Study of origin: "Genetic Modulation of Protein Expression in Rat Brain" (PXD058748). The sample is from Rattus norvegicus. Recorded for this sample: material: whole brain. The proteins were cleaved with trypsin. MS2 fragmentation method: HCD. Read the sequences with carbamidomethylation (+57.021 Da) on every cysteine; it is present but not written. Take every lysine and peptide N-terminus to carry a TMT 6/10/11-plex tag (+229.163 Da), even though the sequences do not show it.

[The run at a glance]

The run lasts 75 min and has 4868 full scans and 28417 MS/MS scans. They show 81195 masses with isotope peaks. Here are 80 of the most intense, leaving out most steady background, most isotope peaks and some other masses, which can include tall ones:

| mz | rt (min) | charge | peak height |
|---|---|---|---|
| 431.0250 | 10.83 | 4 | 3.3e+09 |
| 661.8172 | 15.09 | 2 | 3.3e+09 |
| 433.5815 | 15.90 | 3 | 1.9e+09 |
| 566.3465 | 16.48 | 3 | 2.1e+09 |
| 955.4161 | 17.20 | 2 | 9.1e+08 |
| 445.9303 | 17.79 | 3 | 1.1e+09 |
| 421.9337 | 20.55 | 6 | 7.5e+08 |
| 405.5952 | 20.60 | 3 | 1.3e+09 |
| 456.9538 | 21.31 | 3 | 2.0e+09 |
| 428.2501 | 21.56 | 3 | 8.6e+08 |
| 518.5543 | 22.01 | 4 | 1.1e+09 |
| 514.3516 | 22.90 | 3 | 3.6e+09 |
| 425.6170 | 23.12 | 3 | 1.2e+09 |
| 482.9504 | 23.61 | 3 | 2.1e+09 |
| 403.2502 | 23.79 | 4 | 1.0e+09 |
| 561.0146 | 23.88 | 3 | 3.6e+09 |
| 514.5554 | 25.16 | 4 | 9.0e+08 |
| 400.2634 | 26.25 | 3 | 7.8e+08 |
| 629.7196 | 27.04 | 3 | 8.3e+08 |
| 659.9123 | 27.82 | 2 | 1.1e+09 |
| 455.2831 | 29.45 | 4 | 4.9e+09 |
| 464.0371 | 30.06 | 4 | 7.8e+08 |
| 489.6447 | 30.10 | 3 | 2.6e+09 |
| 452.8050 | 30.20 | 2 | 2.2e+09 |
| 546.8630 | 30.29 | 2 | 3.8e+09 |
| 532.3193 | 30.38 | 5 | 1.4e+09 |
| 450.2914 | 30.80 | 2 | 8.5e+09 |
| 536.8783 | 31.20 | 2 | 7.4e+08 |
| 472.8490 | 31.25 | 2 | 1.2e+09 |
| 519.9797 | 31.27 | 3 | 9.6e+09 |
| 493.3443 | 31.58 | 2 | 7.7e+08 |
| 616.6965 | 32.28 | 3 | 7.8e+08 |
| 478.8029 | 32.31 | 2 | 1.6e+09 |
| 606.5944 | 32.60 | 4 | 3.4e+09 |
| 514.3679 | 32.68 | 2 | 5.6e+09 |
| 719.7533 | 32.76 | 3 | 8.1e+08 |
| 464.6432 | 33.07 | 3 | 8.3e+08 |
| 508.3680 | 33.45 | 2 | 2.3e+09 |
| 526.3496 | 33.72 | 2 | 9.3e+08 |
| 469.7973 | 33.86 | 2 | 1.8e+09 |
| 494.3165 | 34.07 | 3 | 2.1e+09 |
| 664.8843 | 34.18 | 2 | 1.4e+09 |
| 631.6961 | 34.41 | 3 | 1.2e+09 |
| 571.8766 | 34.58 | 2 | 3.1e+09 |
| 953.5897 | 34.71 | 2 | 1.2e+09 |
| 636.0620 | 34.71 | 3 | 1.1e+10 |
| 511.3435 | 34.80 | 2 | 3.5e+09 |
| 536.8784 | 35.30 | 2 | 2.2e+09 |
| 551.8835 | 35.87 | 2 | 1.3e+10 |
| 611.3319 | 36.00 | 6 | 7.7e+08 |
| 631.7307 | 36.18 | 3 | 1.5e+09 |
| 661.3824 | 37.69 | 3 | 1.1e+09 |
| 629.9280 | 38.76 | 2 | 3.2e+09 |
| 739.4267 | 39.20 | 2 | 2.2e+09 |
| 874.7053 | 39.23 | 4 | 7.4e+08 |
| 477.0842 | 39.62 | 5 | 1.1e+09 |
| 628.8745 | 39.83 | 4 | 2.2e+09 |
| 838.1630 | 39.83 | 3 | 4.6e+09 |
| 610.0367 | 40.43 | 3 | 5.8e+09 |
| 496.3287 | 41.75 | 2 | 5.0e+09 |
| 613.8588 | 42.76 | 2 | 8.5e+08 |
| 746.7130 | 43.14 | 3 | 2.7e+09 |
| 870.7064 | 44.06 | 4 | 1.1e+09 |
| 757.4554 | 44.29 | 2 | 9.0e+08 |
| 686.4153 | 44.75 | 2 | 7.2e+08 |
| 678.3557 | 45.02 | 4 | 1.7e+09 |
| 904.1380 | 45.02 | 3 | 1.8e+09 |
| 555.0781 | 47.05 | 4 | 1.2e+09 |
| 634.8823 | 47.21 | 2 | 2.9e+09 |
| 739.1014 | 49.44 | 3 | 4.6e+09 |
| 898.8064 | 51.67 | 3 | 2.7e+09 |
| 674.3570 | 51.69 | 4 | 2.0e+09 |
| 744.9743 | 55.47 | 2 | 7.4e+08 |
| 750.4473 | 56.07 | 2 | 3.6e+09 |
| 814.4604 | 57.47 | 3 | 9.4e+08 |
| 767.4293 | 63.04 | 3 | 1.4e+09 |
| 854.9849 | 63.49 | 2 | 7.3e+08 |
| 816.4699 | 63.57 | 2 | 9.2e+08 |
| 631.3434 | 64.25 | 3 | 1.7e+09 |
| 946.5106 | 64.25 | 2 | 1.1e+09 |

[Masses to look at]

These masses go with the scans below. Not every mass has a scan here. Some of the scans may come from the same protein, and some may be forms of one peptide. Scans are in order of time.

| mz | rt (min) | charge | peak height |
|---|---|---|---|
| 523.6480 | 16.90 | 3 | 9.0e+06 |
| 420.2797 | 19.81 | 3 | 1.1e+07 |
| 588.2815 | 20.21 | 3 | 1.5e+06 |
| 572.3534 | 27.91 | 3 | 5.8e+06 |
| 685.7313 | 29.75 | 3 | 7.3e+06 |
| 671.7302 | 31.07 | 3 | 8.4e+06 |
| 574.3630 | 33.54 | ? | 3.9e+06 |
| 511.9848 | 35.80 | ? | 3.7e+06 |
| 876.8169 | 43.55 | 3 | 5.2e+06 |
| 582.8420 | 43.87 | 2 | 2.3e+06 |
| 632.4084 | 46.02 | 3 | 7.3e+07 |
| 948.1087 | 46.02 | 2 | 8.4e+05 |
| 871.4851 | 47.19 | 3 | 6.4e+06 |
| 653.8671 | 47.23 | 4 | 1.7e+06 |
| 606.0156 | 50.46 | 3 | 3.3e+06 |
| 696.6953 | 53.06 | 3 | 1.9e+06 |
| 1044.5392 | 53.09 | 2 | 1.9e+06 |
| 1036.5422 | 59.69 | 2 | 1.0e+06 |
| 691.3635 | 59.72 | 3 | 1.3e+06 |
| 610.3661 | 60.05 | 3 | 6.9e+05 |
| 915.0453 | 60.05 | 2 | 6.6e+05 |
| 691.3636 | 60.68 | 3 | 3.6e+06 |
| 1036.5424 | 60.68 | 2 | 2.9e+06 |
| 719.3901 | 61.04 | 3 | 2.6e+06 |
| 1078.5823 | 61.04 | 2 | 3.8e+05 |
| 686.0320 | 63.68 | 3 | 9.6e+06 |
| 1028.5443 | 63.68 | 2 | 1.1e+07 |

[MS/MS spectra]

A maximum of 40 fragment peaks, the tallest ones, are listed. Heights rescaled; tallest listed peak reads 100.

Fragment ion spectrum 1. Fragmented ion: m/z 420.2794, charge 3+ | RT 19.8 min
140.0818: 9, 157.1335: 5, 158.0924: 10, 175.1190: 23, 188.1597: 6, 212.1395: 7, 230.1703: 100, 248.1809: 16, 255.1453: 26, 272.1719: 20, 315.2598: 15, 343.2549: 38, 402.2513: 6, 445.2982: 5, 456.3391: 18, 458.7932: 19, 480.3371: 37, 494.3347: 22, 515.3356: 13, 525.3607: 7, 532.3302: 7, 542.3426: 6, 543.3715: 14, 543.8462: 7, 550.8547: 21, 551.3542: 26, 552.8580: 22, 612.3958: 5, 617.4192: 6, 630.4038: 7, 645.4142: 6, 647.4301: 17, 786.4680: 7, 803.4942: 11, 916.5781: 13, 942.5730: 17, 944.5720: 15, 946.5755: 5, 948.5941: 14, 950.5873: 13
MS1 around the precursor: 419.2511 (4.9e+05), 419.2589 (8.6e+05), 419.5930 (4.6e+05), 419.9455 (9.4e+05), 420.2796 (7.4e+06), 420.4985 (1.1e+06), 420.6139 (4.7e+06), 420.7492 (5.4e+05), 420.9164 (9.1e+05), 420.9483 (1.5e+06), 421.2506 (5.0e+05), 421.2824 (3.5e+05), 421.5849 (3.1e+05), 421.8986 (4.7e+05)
ID: LLSSKPR (0.99)
From: Interferon-induced, double-stranded RNA-activated protein kinase (Eif2ak2, Q63184)
Matched peaks: 230.1703 -> whole tag | 343.2549 -> b1 | 255.1453 -> y2-NH3 | 175.1190 -> y1 | 494.3347 -> b5(2+) | 272.1719 -> y2 | 458.7932 -> y6(2+) | 456.3391 -> b2 | 315.2598 -> a1 | 543.3715 -> b3 | 916.5781 -> y6 | 803.4942 -> y5 | 158.0924 -> y1-NH3 | 525.3607 -> b3-H2O | 786.4680 -> y5-NH3 | 532.3302 -> SSK internal | 630.4038 -> b4 | 402.2513 -> y5(2+) | 645.4142 -> LSSK internal | 445.2982 -> SK internal | 612.3958 -> b4-H2O

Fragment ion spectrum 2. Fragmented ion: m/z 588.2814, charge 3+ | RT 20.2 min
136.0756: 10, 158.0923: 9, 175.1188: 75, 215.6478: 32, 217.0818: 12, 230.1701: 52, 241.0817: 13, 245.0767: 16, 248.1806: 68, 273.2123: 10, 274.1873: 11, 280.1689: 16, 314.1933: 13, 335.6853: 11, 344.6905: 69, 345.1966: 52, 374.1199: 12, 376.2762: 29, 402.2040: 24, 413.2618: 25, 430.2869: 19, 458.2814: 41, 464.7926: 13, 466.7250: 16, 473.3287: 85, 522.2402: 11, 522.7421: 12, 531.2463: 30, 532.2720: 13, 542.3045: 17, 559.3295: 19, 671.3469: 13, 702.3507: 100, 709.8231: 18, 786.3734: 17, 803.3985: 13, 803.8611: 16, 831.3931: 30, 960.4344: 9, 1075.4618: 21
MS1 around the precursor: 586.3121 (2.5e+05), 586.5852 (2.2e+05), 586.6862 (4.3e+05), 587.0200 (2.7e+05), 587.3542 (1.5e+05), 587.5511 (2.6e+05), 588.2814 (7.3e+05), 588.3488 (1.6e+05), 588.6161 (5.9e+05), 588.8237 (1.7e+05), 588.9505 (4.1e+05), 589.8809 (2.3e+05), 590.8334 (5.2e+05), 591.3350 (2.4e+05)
ID: DLEDEEDEEVRR (0.99)
From: Coiled-coil domain-containing protein 181 (Ccdc181, Q6AYN9)
Matched peaks: 702.3507 -> b4 | 175.1188 -> y1 | 344.6905 -> y5(2+) | 230.1701 -> whole tag | 345.1966 -> b1 | 458.2814 -> b2 | 215.6478 -> y3(2+) | 531.2463 -> y8(2+) | 831.3931 -> b5 | 413.2618 -> y3-NH3 | 402.2040 -> y6(2+) | 1075.4618 -> b7 | 430.2869 -> y3 | 559.3295 -> y4 | 709.8231 -> y11(2+) | 542.3045 -> y4-NH3 | 786.3734 -> y6-NH3 | 280.1689 -> y4(2+) | 245.0767 -> ED internal | 466.7250 -> y7(2+) | 803.3985 -> y6 | 671.3469 -> y5-NH3 | 314.1933 -> y2-NH3 | 374.1199 -> EDE internal | 217.0818 -> ED-CO internal | 522.7421 -> y8-H2O(2+)+i | 335.6853 -> y5-H2O(2+) | 522.2402 -> y8-H2O(2+) | 158.0923 -> y1-NH3 | 960.4344 -> b6

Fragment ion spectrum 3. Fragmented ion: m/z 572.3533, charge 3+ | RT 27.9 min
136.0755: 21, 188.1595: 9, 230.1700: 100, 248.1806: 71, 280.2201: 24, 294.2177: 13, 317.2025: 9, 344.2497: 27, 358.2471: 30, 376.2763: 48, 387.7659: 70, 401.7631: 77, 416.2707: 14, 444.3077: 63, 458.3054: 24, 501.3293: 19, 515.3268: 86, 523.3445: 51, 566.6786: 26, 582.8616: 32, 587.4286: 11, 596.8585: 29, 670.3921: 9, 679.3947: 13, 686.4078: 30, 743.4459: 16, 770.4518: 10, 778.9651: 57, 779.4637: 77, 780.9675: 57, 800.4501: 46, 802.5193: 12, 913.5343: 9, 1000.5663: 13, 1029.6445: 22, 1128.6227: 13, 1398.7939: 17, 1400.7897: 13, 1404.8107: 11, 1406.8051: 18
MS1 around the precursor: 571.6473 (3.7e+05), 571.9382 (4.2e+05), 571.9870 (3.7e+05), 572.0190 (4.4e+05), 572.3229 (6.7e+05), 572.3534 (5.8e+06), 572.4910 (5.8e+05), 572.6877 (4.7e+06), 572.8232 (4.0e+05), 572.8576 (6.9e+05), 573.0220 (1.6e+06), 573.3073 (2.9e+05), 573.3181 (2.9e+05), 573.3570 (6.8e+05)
ID: KQSINYFK (0.99)
From: Syndetin (Vps50, F1LSG8)
Matched peaks: 230.1700 -> whole tag | 515.3268 -> b5(2+) | 401.7631 -> b3(2+) | 523.3445 -> y2 | 376.2763 -> y1 | 800.4501 -> y4 | 358.2471 -> b2(2+) | 686.4078 -> y3 | 596.8585 -> b6(2+) | 566.6786 -> precursor-NH3(3+) | 458.3054 -> b4(2+) | 1029.6445 -> b5 | 136.0755 -> imm. Y | 1000.5663 -> y6 | 294.2177 -> b1(2+) | 1128.6227 -> y7 | 802.5193 -> b3 | 587.4286 -> b1 | 913.5343 -> y5 | 670.3921 -> b7(2+)

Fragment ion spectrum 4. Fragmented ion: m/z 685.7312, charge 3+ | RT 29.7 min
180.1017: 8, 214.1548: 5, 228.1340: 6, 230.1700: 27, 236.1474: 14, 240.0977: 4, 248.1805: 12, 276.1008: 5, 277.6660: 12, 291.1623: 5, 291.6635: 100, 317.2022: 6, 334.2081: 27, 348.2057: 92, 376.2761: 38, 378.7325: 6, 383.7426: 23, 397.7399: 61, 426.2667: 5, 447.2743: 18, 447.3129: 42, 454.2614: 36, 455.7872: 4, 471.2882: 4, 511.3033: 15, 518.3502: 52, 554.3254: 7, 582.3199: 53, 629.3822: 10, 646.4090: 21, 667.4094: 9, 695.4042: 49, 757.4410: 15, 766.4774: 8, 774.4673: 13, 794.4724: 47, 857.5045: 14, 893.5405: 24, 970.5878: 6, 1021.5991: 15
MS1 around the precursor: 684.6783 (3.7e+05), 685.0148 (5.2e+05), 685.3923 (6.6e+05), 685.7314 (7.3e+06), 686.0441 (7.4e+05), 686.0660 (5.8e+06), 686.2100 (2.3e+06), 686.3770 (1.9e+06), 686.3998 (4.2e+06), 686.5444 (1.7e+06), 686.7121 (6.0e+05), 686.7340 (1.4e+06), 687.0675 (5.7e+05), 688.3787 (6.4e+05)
ID: SHQLVVQLM[Oxidation]QQAAK (0.99)
From: Membrane-associated guanylate kinase, WW and PDZ domain-containing protein 1 (Magi1, Q4L1J4)
Matched peaks: 291.6635 -> b3(2+) | 348.2057 -> b4(2+) | 397.7399 -> b5(2+) | 582.3199 -> b3 | 518.3502 -> y3 | 695.4042 -> b4 | 794.4724 -> b5 | 447.3129 -> y2 | 376.2761 -> y1 | 454.2614 -> b2 | 230.1700 -> whole tag | 893.5405 -> b6 | 646.4090 -> y4 | 447.2743 -> b6(2+) | 1021.5991 -> b7 | 511.3033 -> b7(2+) | 757.4410 -> y5-NH3 | 857.5045 -> y6-CH4SO | 774.4673 -> y5 | 629.3822 -> y4-NH3 | 667.4094 -> a4 | 766.4774 -> a5 | 554.3254 -> a3 | 228.1340 -> VQ internal | 317.2022 -> b1 | 970.5878 -> y7-CH4SO | 426.2667 -> a2 | 276.1008 -> M[Oxidation]Q internal

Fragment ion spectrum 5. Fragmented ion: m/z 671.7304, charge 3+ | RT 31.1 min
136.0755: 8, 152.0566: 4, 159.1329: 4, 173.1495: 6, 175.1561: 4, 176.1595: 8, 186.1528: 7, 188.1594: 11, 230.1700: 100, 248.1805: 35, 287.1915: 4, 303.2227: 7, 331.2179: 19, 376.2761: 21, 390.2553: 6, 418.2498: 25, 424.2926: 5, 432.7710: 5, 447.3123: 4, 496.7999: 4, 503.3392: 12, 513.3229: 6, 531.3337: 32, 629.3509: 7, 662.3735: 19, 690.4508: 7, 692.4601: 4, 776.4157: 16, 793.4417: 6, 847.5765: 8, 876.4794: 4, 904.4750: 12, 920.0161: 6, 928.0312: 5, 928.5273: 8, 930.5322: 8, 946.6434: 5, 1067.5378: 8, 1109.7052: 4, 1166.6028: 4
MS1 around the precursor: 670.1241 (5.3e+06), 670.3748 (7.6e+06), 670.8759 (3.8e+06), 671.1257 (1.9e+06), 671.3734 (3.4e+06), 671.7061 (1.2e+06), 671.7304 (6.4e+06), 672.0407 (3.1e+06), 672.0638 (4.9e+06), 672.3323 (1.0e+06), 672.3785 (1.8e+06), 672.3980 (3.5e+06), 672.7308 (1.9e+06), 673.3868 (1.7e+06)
ID: TSLMNQYVNKK (0.99)
From: Ras-related protein Rab-7a (Rab7a, P09527)
Matched peaks: 230.1700 -> whole tag | 531.3337 -> b3 | 418.2498 -> b2 | 376.2761 -> y1 | 662.3735 -> b4 | 331.2179 -> b1 | 776.4157 -> b5 | 503.3392 -> a3 | 904.4750 -> b6 | 136.0755 -> imm. Y | 1067.5378 -> b7 | 847.5765 -> y3 | 303.2227 -> a1 | 390.2553 -> a2 | 513.3229 -> b3-H2O | 946.6434 -> y4 | 424.2926 -> y3(2+) | 876.4794 -> a6 | 1109.7052 -> y5 | 1166.6028 -> b8

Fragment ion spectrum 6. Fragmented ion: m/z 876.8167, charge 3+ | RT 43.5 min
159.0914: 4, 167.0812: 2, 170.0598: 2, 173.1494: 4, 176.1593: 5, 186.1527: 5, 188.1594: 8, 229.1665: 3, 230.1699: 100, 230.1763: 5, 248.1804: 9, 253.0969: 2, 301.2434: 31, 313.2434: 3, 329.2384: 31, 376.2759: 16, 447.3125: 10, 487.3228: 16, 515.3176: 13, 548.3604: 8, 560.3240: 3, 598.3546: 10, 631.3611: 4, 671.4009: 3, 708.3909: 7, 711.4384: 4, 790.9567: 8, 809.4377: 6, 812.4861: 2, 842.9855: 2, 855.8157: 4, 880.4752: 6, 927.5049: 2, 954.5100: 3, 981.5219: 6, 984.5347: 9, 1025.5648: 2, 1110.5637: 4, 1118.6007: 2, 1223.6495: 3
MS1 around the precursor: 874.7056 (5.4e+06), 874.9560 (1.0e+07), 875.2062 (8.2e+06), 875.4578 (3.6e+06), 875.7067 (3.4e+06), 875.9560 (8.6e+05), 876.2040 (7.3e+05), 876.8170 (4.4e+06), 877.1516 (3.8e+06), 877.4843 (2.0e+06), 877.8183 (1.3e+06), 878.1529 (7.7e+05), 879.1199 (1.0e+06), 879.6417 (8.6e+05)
ID: VWM[Oxidation]LTGDKLETATCTAK (0.99)
From: Phospholipid-transporting ATPase (Atp9a, A0A8I6GI47)
Matched peaks: 230.1699 -> whole tag | 329.2384 -> b1 | 301.2434 -> a1 | 376.2759 -> y1 | 487.3228 -> a2 | 515.3176 -> b2 | 598.3546 -> b3-CH4SO | 447.3125 -> y2 | 984.5347 -> b7-CH4SO | 548.3604 -> y3 | 790.9567 -> y10(2+) | 708.3909 -> y4 | 809.4377 -> y5 | 880.4752 -> y6 | 981.5219 -> y7 | 159.0914 -> imm. W | 1110.5637 -> y8 | 711.4384 -> b4-CH4SO | 631.3611 -> TGDK internal | 1223.6495 -> y9 | 812.4861 -> b5-CH4SO | 927.5049 -> y13(2+)

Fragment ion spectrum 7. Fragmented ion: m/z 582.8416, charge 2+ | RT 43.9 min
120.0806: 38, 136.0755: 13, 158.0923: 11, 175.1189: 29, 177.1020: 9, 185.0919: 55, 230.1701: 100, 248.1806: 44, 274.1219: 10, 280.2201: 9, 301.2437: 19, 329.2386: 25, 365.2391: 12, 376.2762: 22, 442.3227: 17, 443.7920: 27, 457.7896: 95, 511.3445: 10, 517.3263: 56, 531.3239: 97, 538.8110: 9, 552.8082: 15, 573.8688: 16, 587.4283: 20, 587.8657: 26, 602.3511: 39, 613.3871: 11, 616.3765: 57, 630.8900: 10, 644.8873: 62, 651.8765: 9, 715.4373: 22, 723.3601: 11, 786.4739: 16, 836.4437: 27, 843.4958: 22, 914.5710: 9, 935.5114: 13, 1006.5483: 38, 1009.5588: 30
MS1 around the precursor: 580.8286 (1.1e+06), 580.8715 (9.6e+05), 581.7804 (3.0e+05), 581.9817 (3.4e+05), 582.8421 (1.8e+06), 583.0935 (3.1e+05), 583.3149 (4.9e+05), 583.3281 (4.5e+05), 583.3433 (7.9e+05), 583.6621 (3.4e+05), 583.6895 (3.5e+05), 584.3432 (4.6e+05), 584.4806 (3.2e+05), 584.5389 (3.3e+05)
ID: VLCLAGFR (0.99)
From: Esterase OVCA2 (Ovca2, A6HGP6)
Matched peaks: 230.1701 -> whole tag | 602.3511 -> b3 | 120.0806 -> imm. F | 175.1189 -> y1 | 836.4437 -> y7 | 329.2386 -> b1 | 715.4373 -> b4 | 843.4958 -> b6 | 301.2437 -> a1 | 442.3227 -> b2 | 786.4739 -> b5 | 723.3601 -> y6 | 158.0923 -> y1-NH3

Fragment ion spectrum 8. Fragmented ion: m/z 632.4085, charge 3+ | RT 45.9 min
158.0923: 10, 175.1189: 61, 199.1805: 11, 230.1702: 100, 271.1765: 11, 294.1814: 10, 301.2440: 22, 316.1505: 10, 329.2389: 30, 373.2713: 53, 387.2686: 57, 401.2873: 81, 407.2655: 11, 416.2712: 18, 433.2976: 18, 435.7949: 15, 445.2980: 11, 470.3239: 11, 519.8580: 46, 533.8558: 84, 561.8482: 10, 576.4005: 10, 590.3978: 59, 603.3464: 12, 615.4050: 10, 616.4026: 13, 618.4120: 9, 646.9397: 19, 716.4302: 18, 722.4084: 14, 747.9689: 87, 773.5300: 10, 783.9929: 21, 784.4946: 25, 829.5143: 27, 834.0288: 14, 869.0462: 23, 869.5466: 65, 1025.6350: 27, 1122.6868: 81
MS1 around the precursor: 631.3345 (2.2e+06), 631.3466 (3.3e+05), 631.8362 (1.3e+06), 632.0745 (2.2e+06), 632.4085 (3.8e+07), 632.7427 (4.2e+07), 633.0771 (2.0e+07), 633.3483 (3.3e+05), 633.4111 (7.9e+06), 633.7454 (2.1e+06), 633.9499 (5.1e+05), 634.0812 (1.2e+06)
ID: VSKPPVIISDLIR (0.99)
From: Nitric oxide synthase 1 (Nos1, P29476)
Matched peaks: 230.1702 -> whole tag | 747.9689 -> b10(2+) | 533.8558 -> b6(2+) | 1122.6868 -> y10 | 401.2873 -> y3 | 175.1189 -> y1 | 590.3978 -> b7(2+) | 387.2686 -> b3(2+) | 329.2389 -> b1 | 829.5143 -> y7 | 1025.6350 -> y9 | 784.4946 -> y12(2+)+i | 301.2440 -> a1 | 783.9929 -> y12(2+) | 646.9397 -> b8(2+) | 416.2712 -> b2 | 716.4302 -> y6 | 435.7949 -> b4(2+) | 603.3464 -> y5 | 271.1765 -> y2-NH3 | 445.2980 -> SK internal | 407.2655 -> PPVI internal | 561.8482 -> y10(2+) | 773.5300 -> b3 | 294.1814 -> PPV internal | 158.0923 -> y1-NH3 | 316.1505 -> ISD internal

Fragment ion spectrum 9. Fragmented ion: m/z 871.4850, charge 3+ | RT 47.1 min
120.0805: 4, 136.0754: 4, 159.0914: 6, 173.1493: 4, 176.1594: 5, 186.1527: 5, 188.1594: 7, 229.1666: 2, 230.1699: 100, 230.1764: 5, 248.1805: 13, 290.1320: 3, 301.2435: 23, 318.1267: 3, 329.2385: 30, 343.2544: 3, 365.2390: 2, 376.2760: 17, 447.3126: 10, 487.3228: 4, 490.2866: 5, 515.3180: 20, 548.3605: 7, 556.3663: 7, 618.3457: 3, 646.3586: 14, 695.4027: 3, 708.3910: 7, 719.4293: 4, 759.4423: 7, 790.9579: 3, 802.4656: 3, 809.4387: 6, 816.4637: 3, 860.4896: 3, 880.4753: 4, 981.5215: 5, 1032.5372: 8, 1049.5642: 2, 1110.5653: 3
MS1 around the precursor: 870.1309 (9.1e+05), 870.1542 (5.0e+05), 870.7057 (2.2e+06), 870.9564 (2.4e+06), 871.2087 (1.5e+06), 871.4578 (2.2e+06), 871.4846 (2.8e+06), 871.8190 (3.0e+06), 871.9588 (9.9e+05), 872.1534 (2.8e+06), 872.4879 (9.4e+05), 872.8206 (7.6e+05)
Relative to scan 6, this peptide measures about 16.00 Da lighter. Shared peaks include scan 6's y2, y3, y4, y5, y6, y7, y8 and y10(2+).
ID: VWMLTGDKLETATCTAK (0.99)
From: Phospholipid-transporting ATPase (Atp9a, A0A8I6GI47)
Matched peaks: 230.1699 -> whole tag | 329.2385 -> b1 | 301.2435 -> a1 | 515.3180 -> b2 | 376.2760 -> y1 | 646.3586 -> b3 | 447.3126 -> y2 | 1032.5372 -> b7 | 548.3605 -> y3 | 759.4423 -> b4 | 708.3910 -> y4 | 809.4387 -> y5 | 159.0914 -> imm. W | 981.5215 -> y7 | 487.3228 -> a2 | 880.4753 -> y6 | 290.1320 -> WM-CO internal | 860.4896 -> b5 | 816.4637 -> b10(2+) | 790.9579 -> y10(2+) | 1110.5653 -> y8 | 318.1267 -> WM internal | 695.4027 -> b8(2+) | 1049.5642 -> y15(2+)

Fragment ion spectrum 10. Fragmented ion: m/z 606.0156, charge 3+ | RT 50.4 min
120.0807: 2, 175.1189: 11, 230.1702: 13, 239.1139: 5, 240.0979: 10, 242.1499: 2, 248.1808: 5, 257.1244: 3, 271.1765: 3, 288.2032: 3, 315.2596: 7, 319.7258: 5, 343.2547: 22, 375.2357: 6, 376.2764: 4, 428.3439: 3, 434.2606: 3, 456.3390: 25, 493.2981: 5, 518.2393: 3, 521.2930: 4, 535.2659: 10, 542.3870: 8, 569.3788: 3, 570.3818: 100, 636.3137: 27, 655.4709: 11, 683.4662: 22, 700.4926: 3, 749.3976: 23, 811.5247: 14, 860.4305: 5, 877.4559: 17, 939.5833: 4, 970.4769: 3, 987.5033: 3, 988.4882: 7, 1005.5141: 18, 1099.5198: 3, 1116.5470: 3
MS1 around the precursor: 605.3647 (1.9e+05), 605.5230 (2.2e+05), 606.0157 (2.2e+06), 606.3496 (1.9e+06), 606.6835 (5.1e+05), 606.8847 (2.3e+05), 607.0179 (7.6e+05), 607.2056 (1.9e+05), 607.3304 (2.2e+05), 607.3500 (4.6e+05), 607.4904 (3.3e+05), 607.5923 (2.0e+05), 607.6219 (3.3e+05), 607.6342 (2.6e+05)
ID: LLNIQQQLTCSLR (0.99)
From: Sperm antigen with calponin homology and coiled-coil domains 1 (Specc1, A0A0G2K5D7)
Matched peaks: 570.3818 -> b3 | 636.3137 -> y5 | 456.3390 -> b2 | 749.3976 -> y6 | 683.4662 -> b4 | 343.2547 -> b1 | 1005.5141 -> y8 | 877.4559 -> y7 | 811.5247 -> b5 | 230.1702 -> whole tag | 175.1189 -> y1 | 655.4709 -> a4 | 535.2659 -> y4 | 542.3870 -> a3 | 988.4882 -> y8-NH3 | 315.2596 -> a1 | 375.2357 -> y3 | 860.4305 -> y7-NH3 | 939.5833 -> b6 | 271.1765 -> y2-NH3 | 257.1244 -> QQ internal | 987.5033 -> y8-H2O | 1116.5470 -> y9-NH3 | 518.2393 -> y4-NH3 | 288.2032 -> y2 | 428.3439 -> a2 | 242.1499 -> IQ internal

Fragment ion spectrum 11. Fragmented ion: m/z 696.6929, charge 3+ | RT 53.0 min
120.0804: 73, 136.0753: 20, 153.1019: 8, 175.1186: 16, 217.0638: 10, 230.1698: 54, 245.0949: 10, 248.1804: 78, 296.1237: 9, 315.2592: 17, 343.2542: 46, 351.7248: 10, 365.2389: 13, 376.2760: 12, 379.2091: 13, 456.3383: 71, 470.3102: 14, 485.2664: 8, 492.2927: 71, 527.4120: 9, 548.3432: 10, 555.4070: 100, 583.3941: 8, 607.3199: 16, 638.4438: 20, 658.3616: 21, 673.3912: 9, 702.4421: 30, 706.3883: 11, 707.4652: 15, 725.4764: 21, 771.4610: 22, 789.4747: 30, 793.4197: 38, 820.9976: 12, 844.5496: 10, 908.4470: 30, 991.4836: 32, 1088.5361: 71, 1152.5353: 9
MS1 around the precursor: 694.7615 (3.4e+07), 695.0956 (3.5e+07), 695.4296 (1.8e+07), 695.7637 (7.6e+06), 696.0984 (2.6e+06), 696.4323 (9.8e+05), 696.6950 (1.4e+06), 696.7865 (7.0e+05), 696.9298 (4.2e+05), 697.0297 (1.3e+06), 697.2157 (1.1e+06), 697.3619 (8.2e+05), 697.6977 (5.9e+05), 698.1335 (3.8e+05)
ID: IIVM[Oxidation]SFPM[Oxidation]DSVDIGFR (0.99)
From: Auxilin (Dnajc6, A0A0G2JY26)
Matched peaks: 555.4070 -> b3 | 120.0804 -> imm. F | 1088.5361 -> y10-CH4SO | 492.2927 -> y4 | 456.3383 -> b2 | 230.1698 -> whole tag | 343.2542 -> b1 | 793.4197 -> y7 | 991.4836 -> y9-CH4SO | 702.4421 -> b4 | 908.4470 -> y8 | 789.4747 -> b5 | 771.4610 -> b5-H2O | 725.4764 -> b5-CH4SO | 638.4438 -> b4-CH4SO | 315.2592 -> a1 | 607.3199 -> y5 | 175.1186 -> y1 | 379.2091 -> y3 | 706.3883 -> y6 | 245.0949 -> PM[Oxidation] internal | 1152.5353 -> y10 | 527.4120 -> a3

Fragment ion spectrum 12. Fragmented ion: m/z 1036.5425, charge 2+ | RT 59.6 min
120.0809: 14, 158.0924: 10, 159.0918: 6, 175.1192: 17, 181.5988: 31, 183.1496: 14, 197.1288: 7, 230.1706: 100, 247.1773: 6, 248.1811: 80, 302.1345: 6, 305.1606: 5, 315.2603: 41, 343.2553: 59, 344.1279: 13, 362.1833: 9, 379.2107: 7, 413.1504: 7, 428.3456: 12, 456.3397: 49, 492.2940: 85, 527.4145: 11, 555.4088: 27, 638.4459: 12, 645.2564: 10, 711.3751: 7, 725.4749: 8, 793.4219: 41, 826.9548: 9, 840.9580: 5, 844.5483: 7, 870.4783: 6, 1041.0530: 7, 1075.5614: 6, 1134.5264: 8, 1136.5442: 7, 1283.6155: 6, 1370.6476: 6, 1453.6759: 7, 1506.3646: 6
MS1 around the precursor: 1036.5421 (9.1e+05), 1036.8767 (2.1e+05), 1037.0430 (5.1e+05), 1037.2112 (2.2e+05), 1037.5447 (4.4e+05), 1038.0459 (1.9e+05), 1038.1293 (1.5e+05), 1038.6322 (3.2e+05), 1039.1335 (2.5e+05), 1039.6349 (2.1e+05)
Compared with scan 11, the neutral mass is about 15.99 Da lighter. The peaks in common include scan 11's b1, b2, b3, y1, y3, y4 and y7. Shifted by that mass: that scan's y10 to 1136.5442.
ID: IIVM[Oxidation]SFPMDSVDIGFR (0.99)
From: Auxilin (Dnajc6, A0A0G2JY26)
Matched peaks: 230.1706 -> whole tag | 492.2940 -> y4 | 343.2553 -> b1 | 456.3397 -> b2 | 315.2603 -> a1 | 793.4219 -> y7 | 555.4088 -> b3 | 175.1192 -> y1 | 120.0809 -> imm. F | 344.1279 -> PMD internal | 638.4459 -> b4-CH4SO | 428.3456 -> a2 | 527.4145 -> a3 | 645.2564 -> PMDSVD internal | 158.0924 -> y1-NH3 | 362.1833 -> y3-NH3 | 725.4749 -> b5-CH4SO | 1136.5442 -> y10 | 379.2107 -> y3 | 1453.6759 -> y13-CH4SO | 1283.6155 -> y11 | 302.1345 -> DSV internal | 1370.6476 -> y12 | 305.1606 -> y2-NH3

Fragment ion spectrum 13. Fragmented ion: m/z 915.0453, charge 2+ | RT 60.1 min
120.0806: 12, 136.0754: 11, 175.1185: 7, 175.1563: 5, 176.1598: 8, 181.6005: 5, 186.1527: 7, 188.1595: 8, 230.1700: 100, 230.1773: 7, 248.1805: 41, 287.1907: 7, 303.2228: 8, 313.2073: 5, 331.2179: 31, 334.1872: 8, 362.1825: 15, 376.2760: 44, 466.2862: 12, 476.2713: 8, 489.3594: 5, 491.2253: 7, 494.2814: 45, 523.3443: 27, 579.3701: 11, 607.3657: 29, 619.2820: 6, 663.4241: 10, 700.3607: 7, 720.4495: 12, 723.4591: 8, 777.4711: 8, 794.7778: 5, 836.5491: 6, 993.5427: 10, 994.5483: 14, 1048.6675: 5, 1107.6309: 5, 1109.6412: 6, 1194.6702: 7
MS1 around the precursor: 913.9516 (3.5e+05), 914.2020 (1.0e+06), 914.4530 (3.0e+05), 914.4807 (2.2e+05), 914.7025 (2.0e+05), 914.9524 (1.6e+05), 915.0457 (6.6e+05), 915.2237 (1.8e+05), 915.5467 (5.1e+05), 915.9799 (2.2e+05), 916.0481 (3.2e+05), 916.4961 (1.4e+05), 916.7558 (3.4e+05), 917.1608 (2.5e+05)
ID: TYLLGTDLSIFK (0.99)
From: Syndetin (Vps50, F1LSG8)
Matched peaks: 230.1700 -> whole tag | 494.2814 -> b2 | 376.2760 -> y1 | 331.2179 -> b1 | 607.3657 -> b3 | 523.3443 -> y2 | 466.2862 -> a2 | 120.0806 -> imm. F | 720.4495 -> b4 | 579.3701 -> a3 | 136.0754 -> imm. Y | 993.5427 -> b7 | 476.2713 -> b2-H2O | 777.4711 -> b5 | 723.4591 -> y4 | 303.2228 -> a1 | 1109.6412 -> y8 | 836.5491 -> y5

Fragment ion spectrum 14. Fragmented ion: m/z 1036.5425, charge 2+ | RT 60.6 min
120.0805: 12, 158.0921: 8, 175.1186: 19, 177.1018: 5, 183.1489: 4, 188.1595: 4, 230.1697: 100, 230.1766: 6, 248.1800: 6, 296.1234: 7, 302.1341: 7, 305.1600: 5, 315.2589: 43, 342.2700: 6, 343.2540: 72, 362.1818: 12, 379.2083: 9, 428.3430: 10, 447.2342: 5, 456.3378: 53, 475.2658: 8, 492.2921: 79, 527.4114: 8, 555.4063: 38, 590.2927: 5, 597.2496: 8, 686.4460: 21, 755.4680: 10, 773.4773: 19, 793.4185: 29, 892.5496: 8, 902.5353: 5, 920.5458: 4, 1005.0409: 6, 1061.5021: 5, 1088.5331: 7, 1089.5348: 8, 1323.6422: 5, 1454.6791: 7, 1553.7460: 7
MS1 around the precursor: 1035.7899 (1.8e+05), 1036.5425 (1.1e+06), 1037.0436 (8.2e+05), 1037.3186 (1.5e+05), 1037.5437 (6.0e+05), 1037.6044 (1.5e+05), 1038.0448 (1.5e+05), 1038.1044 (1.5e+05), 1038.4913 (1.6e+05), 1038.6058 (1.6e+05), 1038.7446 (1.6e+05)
Same precursor as scan 12. A modification may sit on another residue here, which would move the fragments between the two sites. Recurring here: that scan's b1, b2, b3, y1, y3, y4 and y7.
ID: IIVMSFPM[Oxidation]DSVDIGFR (0.99)
From: Auxilin (Dnajc6, A0A0G2JY26)
Matched peaks: 230.1697 -> whole tag | 492.2921 -> y4 | 343.2540 -> b1 | 456.3378 -> b2 | 315.2589 -> a1 | 555.4063 -> b3 | 793.4185 -> y7 | 686.4460 -> b4 | 773.4773 -> b5 | 175.1186 -> y1 | 362.1818 -> y3-NH3 | 120.0805 -> imm. F | 755.4680 -> b5-H2O | 428.3430 -> a2 | 379.2083 -> y3 | 527.4114 -> a3 | 475.2658 -> y4-NH3 | 158.0921 -> y1-NH3 | 1089.5348 -> y10-CH4SO+i | 892.5496 -> a6 | 302.1341 -> DSV internal | 1088.5331 -> y10-CH4SO | 305.1600 -> y2-NH3 | 590.2927 -> y5-NH3 | 902.5353 -> b6-H2O | 920.5458 -> b6

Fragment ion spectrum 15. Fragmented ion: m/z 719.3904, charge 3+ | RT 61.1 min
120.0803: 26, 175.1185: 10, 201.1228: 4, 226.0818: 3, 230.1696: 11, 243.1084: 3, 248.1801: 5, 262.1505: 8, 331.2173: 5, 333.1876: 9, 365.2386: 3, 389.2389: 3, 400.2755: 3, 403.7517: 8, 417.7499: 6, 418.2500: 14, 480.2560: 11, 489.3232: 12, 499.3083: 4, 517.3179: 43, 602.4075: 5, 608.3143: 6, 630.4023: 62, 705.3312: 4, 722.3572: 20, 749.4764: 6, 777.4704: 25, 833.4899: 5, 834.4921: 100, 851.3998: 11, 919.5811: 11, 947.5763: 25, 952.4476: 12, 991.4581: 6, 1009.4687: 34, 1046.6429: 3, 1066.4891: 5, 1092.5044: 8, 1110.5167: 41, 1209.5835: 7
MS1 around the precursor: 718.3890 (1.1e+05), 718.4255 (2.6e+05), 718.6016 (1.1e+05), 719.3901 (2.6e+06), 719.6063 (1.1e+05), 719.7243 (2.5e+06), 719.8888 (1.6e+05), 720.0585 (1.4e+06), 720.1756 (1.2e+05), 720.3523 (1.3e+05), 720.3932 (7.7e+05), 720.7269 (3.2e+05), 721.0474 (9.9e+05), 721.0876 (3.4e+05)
ID: TSVLFGLVTGTENQFASR (0.99)
From: Conserved oligomeric Golgi complex subunit 1 (Cog1, A0A8I6AFV4)
Matched peaks: 834.4921 -> b6 | 630.4023 -> b4 | 517.3179 -> b3 | 1110.5167 -> y10 | 1009.4687 -> y9 | 120.0803 -> imm. F | 947.5763 -> b7 | 777.4704 -> b5 | 722.3572 -> y6 | 418.2500 -> b2 | 489.3232 -> a3 | 952.4476 -> y8 | 230.1696 -> whole tag | 919.5811 -> a7 | 480.2560 -> y4 | 851.3998 -> y7 | 175.1185 -> y1 | 333.1876 -> y3 | 262.1505 -> y2 | 1092.5044 -> y10-H2O | 1209.5835 -> y11 | 749.4764 -> a5 | 991.4581 -> y9-H2O | 608.3143 -> y5 | 602.4075 -> a4 | 331.2173 -> b1 | 499.3083 -> b3-H2O | 705.3312 -> y6-NH3 | 201.1228 -> VT internal | 1046.6429 -> b8 | 243.1084 -> NQ internal

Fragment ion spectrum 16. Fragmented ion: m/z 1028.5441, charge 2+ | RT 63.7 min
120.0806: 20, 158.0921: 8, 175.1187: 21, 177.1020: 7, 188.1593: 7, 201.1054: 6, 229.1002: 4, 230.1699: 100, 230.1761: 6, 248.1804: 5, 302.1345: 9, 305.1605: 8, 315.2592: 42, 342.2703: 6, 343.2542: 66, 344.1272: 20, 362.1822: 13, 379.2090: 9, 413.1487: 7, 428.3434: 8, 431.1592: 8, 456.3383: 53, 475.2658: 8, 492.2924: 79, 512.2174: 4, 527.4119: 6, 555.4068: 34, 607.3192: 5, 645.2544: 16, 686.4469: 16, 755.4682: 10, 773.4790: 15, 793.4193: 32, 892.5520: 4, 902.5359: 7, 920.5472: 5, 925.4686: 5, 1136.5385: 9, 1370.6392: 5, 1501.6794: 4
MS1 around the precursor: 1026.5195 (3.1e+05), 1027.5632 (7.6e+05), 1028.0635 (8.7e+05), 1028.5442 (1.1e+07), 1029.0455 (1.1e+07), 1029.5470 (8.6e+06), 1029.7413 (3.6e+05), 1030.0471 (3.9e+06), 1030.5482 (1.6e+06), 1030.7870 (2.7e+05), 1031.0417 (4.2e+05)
Relative to scan 12, this peptide measures about 16.00 Da lighter. The peaks in common include scan 12's b2, b3, y1, y3, y4, y7, y10 and y12.
ID: IIVMSFPMDSVDIGFR (0.99)
From: Auxilin (Dnajc6, A0A0G2JY26)
Matched peaks: 230.1699 -> whole tag | 492.2924 -> y4 | 343.2542 -> b1 | 456.3383 -> b2 | 315.2592 -> a1 | 555.4068 -> b3 | 793.4193 -> y7 | 175.1187 -> y1 | 120.0806 -> imm. F | 344.1272 -> PMD internal | 686.4469 -> b4 | 645.2544 -> PMDSVD internal | 773.4790 -> b5 | 362.1822 -> y3-NH3 | 755.4682 -> b5-H2O | 379.2090 -> y3 | 302.1345 -> DSV internal | 1136.5385 -> y10 | 428.3434 -> a2 | 431.1592 -> PMDS internal | 158.0921 -> y1-NH3 | 475.2658 -> y4-NH3 | 305.1605 -> y2-NH3 | 902.5359 -> b6-H2O | 201.1054 -> PM-CO internal | 527.4119 -> a3 | 920.5472 -> b6 | 1370.6392 -> y12 | 607.3192 -> y5 | 1501.6794 -> y13 | 229.1002 -> PM internal | 892.5520 -> a6

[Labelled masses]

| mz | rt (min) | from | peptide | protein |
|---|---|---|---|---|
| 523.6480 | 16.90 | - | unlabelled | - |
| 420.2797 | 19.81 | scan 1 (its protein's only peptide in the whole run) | LLSSKPR | Eif2ak2 (rests on one peptide) |
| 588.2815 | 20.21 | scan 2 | DLEDEEDEEVRR | Ccdc181 |
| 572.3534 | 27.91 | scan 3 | KQSINYFK | Vps50 |
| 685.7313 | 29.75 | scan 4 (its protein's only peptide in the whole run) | SHQLVVQLM[Oxidation]QQAAK | Magi1 (rests on one peptide) |
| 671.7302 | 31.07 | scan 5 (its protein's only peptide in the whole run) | TSLMNQYVNKK | Rab7a (rests on one peptide) |
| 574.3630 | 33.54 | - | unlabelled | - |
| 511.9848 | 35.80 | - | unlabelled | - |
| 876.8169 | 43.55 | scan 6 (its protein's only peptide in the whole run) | VWM[Oxidation]LTGDKLETATCTAK | Atp9a (rests on one peptide) |
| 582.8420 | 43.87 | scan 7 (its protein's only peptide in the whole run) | VLCLAGFR | Ovca2 (rests on one peptide) |
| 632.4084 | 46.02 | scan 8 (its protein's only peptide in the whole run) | VSKPPVIISDLIR | Nos1 (rests on one peptide) |
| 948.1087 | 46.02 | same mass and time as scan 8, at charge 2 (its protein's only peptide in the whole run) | VSKPPVIISDLIR | Nos1 (rests on one peptide) |
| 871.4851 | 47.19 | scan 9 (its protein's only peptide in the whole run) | VWMLTGDKLETATCTAK | Atp9a (rests on one peptide) |
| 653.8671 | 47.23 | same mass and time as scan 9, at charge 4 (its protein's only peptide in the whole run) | VWMLTGDKLETATCTAK | Atp9a (rests on one peptide) |
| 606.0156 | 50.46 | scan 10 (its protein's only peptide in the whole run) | LLNIQQQLTCSLR | Specc1 (rests on one peptide) |
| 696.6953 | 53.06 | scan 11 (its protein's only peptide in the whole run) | IIVM[Oxidation]SFPM[Oxidation]DSVDIGFR | Dnajc6 (rests on one peptide) |
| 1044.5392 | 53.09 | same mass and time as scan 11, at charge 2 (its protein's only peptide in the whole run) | IIVM[Oxidation]SFPM[Oxidation]DSVDIGFR | Dnajc6 (rests on one peptide) |
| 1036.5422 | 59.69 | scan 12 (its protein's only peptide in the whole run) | IIVM[Oxidation]SFPMDSVDIGFR | Dnajc6 (rests on one peptide) |
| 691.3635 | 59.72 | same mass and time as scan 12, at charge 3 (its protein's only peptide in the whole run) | IIVM[Oxidation]SFPMDSVDIGFR | Dnajc6 (rests on one peptide) |
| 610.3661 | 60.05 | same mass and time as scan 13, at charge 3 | TYLLGTDLSIFK | Vps50 |
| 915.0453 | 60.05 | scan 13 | TYLLGTDLSIFK | Vps50 |
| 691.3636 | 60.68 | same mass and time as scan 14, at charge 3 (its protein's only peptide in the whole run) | IIVMSFPM[Oxidation]DSVDIGFR | Dnajc6 (rests on one peptide) |
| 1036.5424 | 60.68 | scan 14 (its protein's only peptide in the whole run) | IIVMSFPM[Oxidation]DSVDIGFR | Dnajc6 (rests on one peptide) |
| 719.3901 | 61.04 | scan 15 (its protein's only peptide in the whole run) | TSVLFGLVTGTENQFASR | Cog1 (rests on one peptide) |
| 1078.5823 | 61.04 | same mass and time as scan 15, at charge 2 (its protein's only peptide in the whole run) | TSVLFGLVTGTENQFASR | Cog1 (rests on one peptide) |
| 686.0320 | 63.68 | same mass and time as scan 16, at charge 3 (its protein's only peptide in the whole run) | IIVMSFPMDSVDIGFR | Dnajc6 (rests on one peptide) |
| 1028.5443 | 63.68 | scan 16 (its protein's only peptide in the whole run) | IIVMSFPMDSVDIGFR | Dnajc6 (rests on one peptide) |

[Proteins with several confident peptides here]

- Scans 3 and 13: 2 peptides of Syndetin (Vps50, F1LSG8). These scans cover residues 397-408 and 443-450 of its 964 residues.